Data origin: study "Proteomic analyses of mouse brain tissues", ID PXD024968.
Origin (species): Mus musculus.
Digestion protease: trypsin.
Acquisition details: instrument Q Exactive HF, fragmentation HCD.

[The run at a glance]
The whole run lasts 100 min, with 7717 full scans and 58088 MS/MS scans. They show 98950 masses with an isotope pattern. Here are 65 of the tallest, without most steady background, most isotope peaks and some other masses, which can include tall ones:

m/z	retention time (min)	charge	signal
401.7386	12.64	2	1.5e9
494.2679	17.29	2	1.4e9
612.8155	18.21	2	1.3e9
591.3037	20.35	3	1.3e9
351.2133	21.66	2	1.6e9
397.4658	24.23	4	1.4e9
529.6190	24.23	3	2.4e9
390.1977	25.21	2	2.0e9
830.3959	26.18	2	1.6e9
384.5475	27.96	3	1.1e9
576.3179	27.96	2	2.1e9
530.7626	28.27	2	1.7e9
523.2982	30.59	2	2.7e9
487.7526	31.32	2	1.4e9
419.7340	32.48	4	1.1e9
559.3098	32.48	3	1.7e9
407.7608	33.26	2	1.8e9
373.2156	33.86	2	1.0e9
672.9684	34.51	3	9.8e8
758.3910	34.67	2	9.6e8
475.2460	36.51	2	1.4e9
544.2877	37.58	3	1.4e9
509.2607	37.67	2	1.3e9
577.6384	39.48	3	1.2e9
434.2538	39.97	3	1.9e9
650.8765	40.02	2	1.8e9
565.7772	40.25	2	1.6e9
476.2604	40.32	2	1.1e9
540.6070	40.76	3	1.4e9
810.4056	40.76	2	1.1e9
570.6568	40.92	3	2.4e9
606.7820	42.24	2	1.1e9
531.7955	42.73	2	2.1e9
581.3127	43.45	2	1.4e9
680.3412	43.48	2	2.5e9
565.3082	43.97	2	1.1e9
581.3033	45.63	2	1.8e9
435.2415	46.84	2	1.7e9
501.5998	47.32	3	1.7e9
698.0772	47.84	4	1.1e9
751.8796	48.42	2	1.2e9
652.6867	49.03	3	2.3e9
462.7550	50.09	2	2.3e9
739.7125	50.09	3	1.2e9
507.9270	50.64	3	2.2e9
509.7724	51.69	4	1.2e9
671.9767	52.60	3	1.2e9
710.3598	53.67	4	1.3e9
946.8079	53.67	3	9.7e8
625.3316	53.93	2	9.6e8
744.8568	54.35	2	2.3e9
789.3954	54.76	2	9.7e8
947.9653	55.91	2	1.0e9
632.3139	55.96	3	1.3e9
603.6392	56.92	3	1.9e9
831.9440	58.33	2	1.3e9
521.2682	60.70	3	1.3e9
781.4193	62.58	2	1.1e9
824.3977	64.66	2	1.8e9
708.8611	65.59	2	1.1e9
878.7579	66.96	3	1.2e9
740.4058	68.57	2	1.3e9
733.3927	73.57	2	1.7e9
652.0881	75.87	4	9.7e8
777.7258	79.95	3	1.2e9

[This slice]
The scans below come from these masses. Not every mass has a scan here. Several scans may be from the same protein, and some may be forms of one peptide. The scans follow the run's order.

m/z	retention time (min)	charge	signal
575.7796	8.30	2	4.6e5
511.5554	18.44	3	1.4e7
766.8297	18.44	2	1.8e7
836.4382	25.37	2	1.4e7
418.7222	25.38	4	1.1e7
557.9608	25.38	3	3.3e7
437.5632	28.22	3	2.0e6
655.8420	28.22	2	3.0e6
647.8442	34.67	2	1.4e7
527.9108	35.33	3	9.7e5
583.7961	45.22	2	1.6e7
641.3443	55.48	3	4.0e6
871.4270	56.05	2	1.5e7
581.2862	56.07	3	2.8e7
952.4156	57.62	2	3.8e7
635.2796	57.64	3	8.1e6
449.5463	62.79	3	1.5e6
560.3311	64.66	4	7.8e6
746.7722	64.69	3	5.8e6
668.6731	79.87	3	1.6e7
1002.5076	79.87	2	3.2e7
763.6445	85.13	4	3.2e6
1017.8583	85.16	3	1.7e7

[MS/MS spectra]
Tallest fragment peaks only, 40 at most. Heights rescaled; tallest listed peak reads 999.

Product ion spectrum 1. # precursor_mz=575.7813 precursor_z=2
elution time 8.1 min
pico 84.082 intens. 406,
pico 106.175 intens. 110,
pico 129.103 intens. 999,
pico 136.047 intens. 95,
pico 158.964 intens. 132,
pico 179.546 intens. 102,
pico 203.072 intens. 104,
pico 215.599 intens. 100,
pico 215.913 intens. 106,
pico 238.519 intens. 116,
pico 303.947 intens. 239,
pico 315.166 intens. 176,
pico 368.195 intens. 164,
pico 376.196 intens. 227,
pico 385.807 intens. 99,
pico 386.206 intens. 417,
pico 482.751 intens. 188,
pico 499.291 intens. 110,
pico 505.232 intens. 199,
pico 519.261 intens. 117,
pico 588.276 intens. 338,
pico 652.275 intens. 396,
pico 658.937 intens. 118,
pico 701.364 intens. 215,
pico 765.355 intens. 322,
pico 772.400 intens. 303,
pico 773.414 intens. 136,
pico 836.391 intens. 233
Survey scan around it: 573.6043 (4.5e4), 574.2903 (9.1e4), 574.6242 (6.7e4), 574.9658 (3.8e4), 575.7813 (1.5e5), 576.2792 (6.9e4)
Annotation:
84.082,immonium K-NH3
315.166,b3
368.195,b4-H2O
376.196,y4
386.206,b4
482.751,y9(2+)
499.291,b5
505.232,y5
588.276,y6-CH4SO
652.275,y6
701.364,y7-CH4SO
765.355,y7
772.400,y8-CH4SO
836.391,y8
Plausible peptides: {"ADKAIM[Oxidation]EGSGR": "99%"}

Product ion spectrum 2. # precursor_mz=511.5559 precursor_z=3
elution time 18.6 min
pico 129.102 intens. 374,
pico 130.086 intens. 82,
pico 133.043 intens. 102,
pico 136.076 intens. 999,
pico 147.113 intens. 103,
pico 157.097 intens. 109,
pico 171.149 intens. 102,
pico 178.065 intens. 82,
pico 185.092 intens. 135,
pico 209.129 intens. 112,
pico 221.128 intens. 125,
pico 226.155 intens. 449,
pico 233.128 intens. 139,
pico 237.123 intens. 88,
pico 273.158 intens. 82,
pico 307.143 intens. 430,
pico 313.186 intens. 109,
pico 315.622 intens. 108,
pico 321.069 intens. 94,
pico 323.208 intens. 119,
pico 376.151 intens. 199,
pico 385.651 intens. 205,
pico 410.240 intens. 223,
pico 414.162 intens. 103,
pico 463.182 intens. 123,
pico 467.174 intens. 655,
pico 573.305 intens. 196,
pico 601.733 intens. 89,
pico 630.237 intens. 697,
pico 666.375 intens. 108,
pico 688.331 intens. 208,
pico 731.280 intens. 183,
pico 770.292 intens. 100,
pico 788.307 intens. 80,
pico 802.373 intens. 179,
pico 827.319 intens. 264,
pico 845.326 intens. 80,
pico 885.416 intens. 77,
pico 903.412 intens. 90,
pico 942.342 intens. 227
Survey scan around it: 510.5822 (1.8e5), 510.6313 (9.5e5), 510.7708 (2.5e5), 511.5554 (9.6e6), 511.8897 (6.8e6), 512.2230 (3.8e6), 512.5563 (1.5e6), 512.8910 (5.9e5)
Annotation:
129.102,y1-H2O
130.086,y1-NH3
133.043,immonium C(cam)
136.076,immonium Y
147.113,y1
157.097,b3(2+)
185.092,internal PS
209.129,b2-NH3
226.155,b2
307.143,y2
313.186,b3
315.622,y4(2+)
321.069,internal C[Carbamidomethyl]C[Carbamidomethyl]
376.151,internal PYD
385.651,y6-H2O(2+)
410.240,b4
414.162,y7-H2O(2+)
463.182,internal SPYD
467.174,y3
573.305,b5
601.733,y10-H2O(2+)
630.237,y4
688.331,b6
731.280,y5
770.292,y6-H2O
788.307,y6
802.373,b8
827.319,y7-H2O
845.326,y7
885.416,b9-H2O
903.412,b9
942.342,y8-H2O
Plausible peptides: {"KPSPYDGGTYC[Carbamidomethyl]C[Carbamidomethyl]K": "99%"}

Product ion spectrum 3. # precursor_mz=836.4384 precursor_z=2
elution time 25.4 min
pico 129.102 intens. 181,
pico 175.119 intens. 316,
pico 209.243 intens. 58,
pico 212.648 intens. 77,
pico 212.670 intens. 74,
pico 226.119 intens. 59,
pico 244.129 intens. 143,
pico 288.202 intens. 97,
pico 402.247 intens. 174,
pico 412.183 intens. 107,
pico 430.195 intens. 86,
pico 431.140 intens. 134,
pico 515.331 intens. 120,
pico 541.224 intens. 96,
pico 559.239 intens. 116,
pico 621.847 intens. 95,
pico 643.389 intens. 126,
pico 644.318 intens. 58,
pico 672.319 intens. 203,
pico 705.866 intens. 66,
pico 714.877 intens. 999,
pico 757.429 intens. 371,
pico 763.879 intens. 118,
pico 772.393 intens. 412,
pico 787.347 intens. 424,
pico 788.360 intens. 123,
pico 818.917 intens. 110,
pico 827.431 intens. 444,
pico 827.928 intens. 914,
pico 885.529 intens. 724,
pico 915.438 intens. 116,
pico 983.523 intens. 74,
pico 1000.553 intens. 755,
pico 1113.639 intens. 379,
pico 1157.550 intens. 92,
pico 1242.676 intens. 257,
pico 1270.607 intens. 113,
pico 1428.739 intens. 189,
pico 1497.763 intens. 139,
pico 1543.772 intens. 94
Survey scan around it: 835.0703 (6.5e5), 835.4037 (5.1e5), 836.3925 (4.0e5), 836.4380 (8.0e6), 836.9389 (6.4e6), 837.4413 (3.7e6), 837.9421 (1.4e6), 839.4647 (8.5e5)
Annotation:
175.119,y1
226.119,b2-H2O
244.129,b2
288.202,y2
402.247,y3
412.183,b4-H2O
430.195,b4
431.140,internal DGEE
515.331,y4
541.224,b5-H2O
559.239,b5
621.847,y10(2+)
643.389,y5
672.319,b6
705.866,y12-H2O(2+)
714.877,y12(2+)
757.429,y6
763.879,y13-NH3(2+)
772.393,y13(2+)
787.347,b7
827.431,prec-H2O(2+)
827.928,prec-NH3(2+)
885.529,y7
915.438,b8
983.523,y8-NH3
1000.553,y8
1113.639,y9
1157.550,b10
1242.676,y10
1270.607,b11
1428.739,y12
1497.763,b13
1543.772,y13
Plausible peptides: {"KDGEEIDKNQINIR": "99%"}

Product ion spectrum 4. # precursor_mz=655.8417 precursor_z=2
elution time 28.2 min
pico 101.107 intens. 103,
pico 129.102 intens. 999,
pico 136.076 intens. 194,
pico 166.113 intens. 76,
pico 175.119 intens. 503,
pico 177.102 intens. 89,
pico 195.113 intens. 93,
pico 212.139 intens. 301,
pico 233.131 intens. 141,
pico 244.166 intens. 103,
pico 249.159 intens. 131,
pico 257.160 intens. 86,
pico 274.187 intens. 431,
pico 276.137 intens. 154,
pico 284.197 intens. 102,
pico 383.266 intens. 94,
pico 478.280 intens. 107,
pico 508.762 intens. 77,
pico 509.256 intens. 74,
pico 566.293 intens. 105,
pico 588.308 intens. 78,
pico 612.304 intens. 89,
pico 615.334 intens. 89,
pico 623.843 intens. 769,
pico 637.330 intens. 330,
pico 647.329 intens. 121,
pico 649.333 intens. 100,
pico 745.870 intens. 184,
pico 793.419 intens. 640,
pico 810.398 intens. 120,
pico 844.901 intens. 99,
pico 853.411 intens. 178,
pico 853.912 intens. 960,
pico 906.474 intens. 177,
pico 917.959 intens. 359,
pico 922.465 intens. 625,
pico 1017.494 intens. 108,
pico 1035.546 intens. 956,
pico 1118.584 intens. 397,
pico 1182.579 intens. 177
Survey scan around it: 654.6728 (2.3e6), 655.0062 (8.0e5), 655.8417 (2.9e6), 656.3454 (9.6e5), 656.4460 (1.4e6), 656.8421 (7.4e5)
Annotation:
101.107,a1
136.076,immonium Y
175.119,y1
212.139,b2-CH4SO
257.160,y2-NH3
274.187,y2
276.137,b2
566.293,y4
623.843,prec-CH4SO(2+)
637.330,y5
647.329,prec-NH3(2+)
793.419,y7
922.465,y8
1035.546,y9
1118.584,y10-CH4SO
1182.579,y10
Plausible peptides: {"KM[Oxidation]IEGVAYEVR": "99%"}

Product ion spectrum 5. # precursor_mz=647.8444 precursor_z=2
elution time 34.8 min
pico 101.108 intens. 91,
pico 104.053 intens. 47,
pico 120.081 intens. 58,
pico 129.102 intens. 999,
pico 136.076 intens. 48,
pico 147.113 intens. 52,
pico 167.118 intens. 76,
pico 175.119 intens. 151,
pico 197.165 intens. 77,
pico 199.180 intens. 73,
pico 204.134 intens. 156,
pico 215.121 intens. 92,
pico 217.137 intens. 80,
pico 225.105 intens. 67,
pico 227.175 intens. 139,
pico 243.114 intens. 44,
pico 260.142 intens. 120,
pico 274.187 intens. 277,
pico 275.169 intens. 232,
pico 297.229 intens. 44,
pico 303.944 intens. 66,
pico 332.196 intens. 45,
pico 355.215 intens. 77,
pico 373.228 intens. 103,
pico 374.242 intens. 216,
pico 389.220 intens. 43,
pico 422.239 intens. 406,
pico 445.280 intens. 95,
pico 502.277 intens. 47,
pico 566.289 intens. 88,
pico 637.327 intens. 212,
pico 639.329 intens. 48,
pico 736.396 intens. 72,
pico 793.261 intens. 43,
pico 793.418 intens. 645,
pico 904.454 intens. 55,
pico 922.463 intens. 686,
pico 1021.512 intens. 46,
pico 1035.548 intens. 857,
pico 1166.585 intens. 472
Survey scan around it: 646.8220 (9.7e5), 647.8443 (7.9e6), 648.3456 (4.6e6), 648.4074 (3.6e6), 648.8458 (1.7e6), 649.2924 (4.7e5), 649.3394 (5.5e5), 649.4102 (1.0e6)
Compared with scan 4, the neutral mass is about 15.99 Da lighter. Shared peaks include that scan's y1, y2, y4, y5, y7, y8 and y9. Moved by the same mass: scan 4's b2 to 260.142, y10 to 1166.585.
Annotation:
101.108,a1
104.053,immonium M
136.076,immonium Y
175.119,y1
243.114,b2-NH3
260.142,b2
274.187,y2
355.215,b3-H2O
373.228,b3
566.289,y4
637.327,y5
639.329,prec-NH3(2+)
736.396,y6
793.418,y7
904.454,y8-H2O
922.463,y8
1021.512,b9
1035.548,y9
1166.585,y10
Plausible peptides: {"KMIEGVAYEVR": "99%"}

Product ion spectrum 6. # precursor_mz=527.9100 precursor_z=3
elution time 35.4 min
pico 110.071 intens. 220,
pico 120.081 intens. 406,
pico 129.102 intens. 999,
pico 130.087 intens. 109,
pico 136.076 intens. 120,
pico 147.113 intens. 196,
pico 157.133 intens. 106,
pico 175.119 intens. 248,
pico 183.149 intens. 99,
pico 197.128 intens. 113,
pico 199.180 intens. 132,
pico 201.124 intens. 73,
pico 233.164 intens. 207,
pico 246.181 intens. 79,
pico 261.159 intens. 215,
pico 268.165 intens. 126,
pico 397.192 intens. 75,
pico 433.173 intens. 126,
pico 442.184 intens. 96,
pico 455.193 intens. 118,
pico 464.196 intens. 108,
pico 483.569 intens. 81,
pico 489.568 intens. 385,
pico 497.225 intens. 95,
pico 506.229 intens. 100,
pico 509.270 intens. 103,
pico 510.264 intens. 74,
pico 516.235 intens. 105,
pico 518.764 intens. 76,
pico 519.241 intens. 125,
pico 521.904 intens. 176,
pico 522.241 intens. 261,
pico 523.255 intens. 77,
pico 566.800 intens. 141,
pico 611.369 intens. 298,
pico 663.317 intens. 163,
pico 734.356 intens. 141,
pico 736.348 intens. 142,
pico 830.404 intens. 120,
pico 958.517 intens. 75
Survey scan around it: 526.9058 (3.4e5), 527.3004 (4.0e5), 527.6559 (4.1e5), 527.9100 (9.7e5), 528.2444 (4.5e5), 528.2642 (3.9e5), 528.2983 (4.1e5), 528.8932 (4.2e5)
Annotation:
175.119,y1
489.568,y12(3+)
521.904,prec-H2O(3+)
522.241,prec-NH3(3+)
Plausible peptides: {"DGEEIDKNQINIR and a calcium ion in place of two protons (+37.947 Da), position not fixed by the fragments": "30%", "none of these": "70%"}

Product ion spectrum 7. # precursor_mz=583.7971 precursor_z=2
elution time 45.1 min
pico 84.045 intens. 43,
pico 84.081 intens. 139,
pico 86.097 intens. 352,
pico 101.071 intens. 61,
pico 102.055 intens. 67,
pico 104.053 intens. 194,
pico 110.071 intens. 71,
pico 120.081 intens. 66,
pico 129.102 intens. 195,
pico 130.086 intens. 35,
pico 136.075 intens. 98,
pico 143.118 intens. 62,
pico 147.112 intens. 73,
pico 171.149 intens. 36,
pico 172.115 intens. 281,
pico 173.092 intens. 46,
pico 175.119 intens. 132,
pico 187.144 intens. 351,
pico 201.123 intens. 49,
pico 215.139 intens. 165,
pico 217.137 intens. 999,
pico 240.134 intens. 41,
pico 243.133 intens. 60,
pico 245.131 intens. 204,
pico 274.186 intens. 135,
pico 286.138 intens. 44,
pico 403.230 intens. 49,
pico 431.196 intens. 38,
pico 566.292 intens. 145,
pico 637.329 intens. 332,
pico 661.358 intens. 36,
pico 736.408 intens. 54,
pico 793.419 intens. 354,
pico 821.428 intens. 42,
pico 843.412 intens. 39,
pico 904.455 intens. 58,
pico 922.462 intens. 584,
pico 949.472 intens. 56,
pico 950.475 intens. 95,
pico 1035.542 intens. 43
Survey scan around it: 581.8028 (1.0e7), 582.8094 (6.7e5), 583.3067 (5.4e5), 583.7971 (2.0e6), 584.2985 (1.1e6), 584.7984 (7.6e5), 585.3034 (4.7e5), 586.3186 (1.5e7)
Relative to scan 5, this peptide measures about 128.09 Da lighter. Shared peaks include that scan's y1, y2, y4, y5, y7, y8 and y9. Shifted by that mass: that scan's b3 to 245.131 (b2 here).
Annotation:
84.045,immonium E-H2O
86.097,immonium L/I
102.055,immonium E
104.053,immonium M
136.075,immonium Y
175.119,y1
215.139,internal IE-CO
217.137,a2
243.133,internal IE
245.131,b2
274.186,y2
286.138,internal EGV
403.230,y3
431.196,b4
566.292,y4
637.329,y5
793.419,y7
904.455,y8-H2O
922.462,y8
1035.542,y9
Plausible peptides: {"MIEGVAYEVR": "99%"}

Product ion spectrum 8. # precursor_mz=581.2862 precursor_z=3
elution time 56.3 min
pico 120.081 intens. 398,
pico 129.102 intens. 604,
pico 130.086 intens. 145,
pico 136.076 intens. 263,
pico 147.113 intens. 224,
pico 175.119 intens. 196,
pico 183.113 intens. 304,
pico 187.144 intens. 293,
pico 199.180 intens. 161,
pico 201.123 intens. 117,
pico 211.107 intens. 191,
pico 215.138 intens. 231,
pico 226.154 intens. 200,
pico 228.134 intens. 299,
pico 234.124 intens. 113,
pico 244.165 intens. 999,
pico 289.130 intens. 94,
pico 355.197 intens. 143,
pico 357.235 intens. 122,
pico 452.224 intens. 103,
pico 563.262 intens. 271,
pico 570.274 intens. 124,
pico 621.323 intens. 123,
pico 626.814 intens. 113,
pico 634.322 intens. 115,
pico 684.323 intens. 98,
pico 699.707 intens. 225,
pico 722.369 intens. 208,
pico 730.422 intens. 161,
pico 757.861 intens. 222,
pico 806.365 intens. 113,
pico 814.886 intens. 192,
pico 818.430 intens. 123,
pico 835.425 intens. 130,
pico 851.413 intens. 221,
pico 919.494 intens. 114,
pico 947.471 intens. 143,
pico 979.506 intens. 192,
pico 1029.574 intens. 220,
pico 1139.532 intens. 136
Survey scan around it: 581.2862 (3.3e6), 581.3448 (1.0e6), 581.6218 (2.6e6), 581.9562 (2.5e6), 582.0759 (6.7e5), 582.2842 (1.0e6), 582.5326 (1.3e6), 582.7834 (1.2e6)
Annotation:
120.081,immonium F
129.102,y1-H2O
130.086,y1-NH3
147.113,y1
211.107,b2-NH3
226.154,y2-H2O
228.134,b2
244.165,y2
289.130,internal C[Carbamidomethyl]K
355.197,y3-H2O
570.274,y9(2+)
621.323,y5
626.814,y10(2+)
684.323,y11(2+)
722.369,y6
757.861,y12(2+)
806.365,y13-NH3(2+)
814.886,y13(2+)
851.413,y7
979.506,y8
1139.532,y9
Plausible peptides: {"LNFDLC[Carbamidomethyl]KETTFEPK": "99%"}

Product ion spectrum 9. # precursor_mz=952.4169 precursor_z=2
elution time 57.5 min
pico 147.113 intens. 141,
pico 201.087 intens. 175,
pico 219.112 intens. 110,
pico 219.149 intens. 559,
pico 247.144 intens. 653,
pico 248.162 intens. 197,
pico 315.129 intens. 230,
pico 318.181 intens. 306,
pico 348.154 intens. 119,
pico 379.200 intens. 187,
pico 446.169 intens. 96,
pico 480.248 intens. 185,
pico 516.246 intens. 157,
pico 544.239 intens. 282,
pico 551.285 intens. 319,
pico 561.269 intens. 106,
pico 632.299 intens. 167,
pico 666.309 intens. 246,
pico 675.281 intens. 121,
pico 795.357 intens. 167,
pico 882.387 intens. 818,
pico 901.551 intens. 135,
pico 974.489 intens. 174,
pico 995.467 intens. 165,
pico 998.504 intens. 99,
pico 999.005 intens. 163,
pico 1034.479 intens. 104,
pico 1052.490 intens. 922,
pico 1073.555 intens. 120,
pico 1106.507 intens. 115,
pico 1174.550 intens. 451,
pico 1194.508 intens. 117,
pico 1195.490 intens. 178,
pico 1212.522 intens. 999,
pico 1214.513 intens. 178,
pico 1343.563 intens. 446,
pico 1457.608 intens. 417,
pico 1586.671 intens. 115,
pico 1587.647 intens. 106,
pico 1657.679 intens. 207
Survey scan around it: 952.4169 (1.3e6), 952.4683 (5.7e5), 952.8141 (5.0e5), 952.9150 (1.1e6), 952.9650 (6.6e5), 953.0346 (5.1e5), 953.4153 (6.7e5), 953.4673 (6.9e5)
Annotation:
147.113,y1
201.087,internal AE
219.112,internal FA
219.149,a2
247.144,b2
248.162,y2
315.129,internal AEN
318.181,b3
348.154,internal FAE
379.200,y3
446.169,internal AENM
480.248,y4
544.239,b5-NH3
551.285,y5
561.269,b5
666.309,y6
675.281,b6-NH3
795.357,y7
882.387,y8
995.467,y9
1034.479,y10-H2O
1052.490,y10
1194.508,y11-H2O
1195.490,y11-NH3
1212.522,y11
1343.563,y12
1457.608,y13
1657.679,y15
Plausible peptides: {"VFAENMC[Carbamidomethyl]GLSEDATMTK": "99%"}

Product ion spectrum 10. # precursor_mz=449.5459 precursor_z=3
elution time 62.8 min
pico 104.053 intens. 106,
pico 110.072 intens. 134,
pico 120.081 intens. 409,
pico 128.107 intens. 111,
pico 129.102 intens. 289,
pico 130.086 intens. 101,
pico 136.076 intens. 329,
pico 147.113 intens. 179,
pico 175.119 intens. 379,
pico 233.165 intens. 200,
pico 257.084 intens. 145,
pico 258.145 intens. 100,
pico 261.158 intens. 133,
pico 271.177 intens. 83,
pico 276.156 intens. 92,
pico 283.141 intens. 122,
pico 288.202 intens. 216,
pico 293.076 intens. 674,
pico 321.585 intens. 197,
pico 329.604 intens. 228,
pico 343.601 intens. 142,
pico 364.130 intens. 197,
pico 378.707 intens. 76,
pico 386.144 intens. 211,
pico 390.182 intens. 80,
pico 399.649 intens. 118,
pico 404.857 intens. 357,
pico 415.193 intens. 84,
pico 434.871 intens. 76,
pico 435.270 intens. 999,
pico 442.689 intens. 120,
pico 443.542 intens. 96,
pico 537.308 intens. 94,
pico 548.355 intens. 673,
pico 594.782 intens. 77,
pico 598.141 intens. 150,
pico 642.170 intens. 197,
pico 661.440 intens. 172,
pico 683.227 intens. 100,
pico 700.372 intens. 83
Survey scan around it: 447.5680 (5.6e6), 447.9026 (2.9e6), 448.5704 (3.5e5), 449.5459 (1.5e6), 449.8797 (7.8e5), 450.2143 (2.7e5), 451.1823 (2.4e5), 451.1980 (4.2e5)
Annotation:
120.081,immonium F
175.119,y1
271.177,y2-NH3
288.202,y2
435.270,y3
443.542,prec-H2O(3+)
548.355,y4
661.440,y5
Plausible peptides: {"NSETDTIIFIR plus a calcium ion in place of two protons (+37.947 Da), site not determined": "90%"}

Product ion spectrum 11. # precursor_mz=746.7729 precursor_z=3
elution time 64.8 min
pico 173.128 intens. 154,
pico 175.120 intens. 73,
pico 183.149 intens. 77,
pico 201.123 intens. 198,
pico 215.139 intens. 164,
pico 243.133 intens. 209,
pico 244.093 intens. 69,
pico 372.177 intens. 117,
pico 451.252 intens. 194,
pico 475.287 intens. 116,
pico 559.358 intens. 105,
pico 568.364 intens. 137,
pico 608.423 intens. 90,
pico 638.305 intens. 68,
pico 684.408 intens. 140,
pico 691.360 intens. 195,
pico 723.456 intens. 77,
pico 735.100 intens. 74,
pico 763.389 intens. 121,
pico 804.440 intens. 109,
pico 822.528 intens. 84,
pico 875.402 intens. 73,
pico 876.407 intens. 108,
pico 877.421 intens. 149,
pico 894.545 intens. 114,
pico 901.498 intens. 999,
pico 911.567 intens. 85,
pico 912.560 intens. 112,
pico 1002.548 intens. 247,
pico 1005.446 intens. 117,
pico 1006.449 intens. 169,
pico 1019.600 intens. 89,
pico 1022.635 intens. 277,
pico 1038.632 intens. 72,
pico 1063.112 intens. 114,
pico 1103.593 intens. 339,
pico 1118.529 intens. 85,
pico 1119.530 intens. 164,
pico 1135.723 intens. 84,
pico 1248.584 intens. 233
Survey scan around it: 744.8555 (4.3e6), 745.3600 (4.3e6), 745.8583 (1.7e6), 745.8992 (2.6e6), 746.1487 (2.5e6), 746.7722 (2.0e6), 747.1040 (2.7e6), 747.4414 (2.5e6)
Annotation:
173.128,a2
201.123,b2
215.139,internal IT
244.093,internal DQ
451.252,y8(2+)
475.287,y4
559.358,b10-H2O(2+)
568.364,b10(2+)
684.408,b6
691.360,y6
804.440,y7
894.545,b8
901.498,y8
912.560,y16(2+)
1002.548,y9
1019.600,y18(2+)
1022.635,b9
1063.112,y19(2+)
1103.593,y10
1135.723,b10
Plausible peptides: {"LSVDLRPLKITTPLTDQTVK": "99%"}

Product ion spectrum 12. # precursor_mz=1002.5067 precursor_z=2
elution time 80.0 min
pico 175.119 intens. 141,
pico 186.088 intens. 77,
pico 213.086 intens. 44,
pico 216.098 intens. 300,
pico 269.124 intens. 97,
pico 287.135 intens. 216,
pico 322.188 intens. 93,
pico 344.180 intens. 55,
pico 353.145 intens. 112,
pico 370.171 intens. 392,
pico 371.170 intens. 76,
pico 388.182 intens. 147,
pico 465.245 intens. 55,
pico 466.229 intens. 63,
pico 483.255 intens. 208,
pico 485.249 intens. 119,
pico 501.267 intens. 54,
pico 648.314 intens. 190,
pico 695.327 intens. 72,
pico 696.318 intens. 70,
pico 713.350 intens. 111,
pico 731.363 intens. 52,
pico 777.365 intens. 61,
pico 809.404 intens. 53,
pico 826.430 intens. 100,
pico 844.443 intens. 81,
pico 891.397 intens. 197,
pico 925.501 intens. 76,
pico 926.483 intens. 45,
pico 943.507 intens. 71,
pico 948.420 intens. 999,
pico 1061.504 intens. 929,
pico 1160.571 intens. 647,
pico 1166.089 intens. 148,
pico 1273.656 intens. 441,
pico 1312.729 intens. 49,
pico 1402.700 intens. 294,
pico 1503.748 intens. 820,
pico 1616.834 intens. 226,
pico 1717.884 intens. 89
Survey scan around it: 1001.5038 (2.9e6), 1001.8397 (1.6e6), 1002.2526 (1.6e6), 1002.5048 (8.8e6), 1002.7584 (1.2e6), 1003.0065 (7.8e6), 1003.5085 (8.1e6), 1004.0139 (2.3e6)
Annotation:
175.119,y1
186.088,internal NA
216.098,b2
269.124,b3-H2O
287.135,b3
322.188,y2
344.180,internal ITE
370.171,b4-H2O
388.182,b4
483.255,b5-H2O
485.249,y3
501.267,b5
648.314,y4
713.350,b7-H2O
731.363,b7
826.430,b8-H2O
844.443,b8
891.397,y6
925.501,b9-H2O
926.483,b9-NH3
943.507,b9
948.420,y7
1061.504,y8
1160.571,y9
1273.656,y10
1402.700,y11
1503.748,y12
1616.834,y13
1717.884,y14
Plausible peptides: {"TNATITELVIGNEYYFR": "99%"}

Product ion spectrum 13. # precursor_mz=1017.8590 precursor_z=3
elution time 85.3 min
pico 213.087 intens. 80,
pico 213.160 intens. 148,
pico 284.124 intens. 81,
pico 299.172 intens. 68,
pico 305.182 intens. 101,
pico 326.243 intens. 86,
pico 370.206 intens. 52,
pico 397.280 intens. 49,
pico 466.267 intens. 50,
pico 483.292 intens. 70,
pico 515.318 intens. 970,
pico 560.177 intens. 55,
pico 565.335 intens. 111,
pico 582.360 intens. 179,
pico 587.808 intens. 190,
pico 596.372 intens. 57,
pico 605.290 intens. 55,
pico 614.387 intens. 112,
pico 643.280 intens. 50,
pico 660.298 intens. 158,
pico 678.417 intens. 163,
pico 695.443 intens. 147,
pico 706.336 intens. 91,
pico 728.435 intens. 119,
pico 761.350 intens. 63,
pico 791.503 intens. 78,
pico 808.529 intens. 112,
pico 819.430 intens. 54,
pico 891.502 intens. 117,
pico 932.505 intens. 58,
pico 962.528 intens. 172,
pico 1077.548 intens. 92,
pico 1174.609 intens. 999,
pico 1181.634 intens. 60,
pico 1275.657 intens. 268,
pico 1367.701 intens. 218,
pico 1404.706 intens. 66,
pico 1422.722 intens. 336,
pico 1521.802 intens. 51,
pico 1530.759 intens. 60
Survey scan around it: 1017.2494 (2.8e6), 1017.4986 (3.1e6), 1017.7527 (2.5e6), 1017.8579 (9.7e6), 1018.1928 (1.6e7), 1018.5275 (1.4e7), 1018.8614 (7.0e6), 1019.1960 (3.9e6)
Annotation:
213.087,internal PD
213.160,b2
284.124,internal PDA
299.172,internal IAN
305.182,y3
326.243,b3
370.206,internal IANA
397.280,b4
515.318,y5
565.335,b6-NH3
582.360,b6
587.808,y11(2+)
596.372,y6-H2O
614.387,y6
660.298,internal PDAYNV
678.417,b7-NH3
695.443,b7
728.435,y7
791.503,b8-NH3
808.529,b8
962.528,y9
1077.548,y10
1174.609,y11
1181.634,b11
1275.657,y12
1367.701,b13
1404.706,y13-H2O
1422.722,y13
1521.802,y14
1530.759,b14
Plausible peptides: {"LVIANALIEDEGEYVFTPDAYNVPLSAK": "99%"}

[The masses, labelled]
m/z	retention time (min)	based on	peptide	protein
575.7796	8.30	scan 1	ADKAIM[Oxidation]EGSGR	Mybpc1
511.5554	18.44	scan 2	KPSPYDGGTYC[Carbamidomethyl]C[Carbamidomethyl]K	Mybpc1
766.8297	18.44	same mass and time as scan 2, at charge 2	KPSPYDGGTYC[Carbamidomethyl]C[Carbamidomethyl]K	Mybpc1
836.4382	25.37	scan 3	KDGEEIDKNQINIR	Mybpc1
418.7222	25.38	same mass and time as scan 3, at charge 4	KDGEEIDKNQINIR	Mybpc1
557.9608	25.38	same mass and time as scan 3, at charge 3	KDGEEIDKNQINIR	Mybpc1
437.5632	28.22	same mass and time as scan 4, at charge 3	KM[Oxidation]IEGVAYEVR	Mybpc1
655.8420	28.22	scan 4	KM[Oxidation]IEGVAYEVR	Mybpc1
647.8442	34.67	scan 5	KMIEGVAYEVR	Mybpc1
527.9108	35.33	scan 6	DGEEIDKNQINIR, carrying a calcium ion in place of two protons (+37.947 Da) at an undetermined site (only a guess)	Mybpc1, if the peptide is right
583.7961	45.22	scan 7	MIEGVAYEVR	Mybpc1
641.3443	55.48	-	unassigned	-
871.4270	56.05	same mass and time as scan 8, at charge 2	LNFDLC[Carbamidomethyl]KETTFEPK	Mybpc1
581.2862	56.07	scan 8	LNFDLC[Carbamidomethyl]KETTFEPK	Mybpc1
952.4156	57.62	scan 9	VFAENMC[Carbamidomethyl]GLSEDATMTK	Mybpc1
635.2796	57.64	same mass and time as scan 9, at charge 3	VFAENMC[Carbamidomethyl]GLSEDATMTK	Mybpc1
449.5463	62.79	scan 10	NSETDTIIFIR plus a calcium ion in place of two protons (+37.947 Da), site not determined	Mybpc1
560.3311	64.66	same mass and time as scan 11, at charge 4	LSVDLRPLKITTPLTDQTVK	Mybpc1
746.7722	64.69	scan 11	LSVDLRPLKITTPLTDQTVK	Mybpc1
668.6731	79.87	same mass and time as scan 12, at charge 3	TNATITELVIGNEYYFR	Mybpc1
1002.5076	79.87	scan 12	TNATITELVIGNEYYFR	Mybpc1
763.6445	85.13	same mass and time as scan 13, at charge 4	LVIANALIEDEGEYVFTPDAYNVPLSAK	Mybpc1
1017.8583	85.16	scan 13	LVIANALIEDEGEYVFTPDAYNVPLSAK	Mybpc1

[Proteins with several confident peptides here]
- Scans 1, 2, 3, 4, 5, 7, 8, 9, 10, 11, 12 and 13: 11 peptides of Myosin-binding protein C, slow-type (Mybpc1, A0A571BEN1). These scans cover residues 413-432, 475-502, 549-559, 656-680, 844-868, 957-990 and 1077-1089 of its 1139 residues. Scan 6 may belong here too.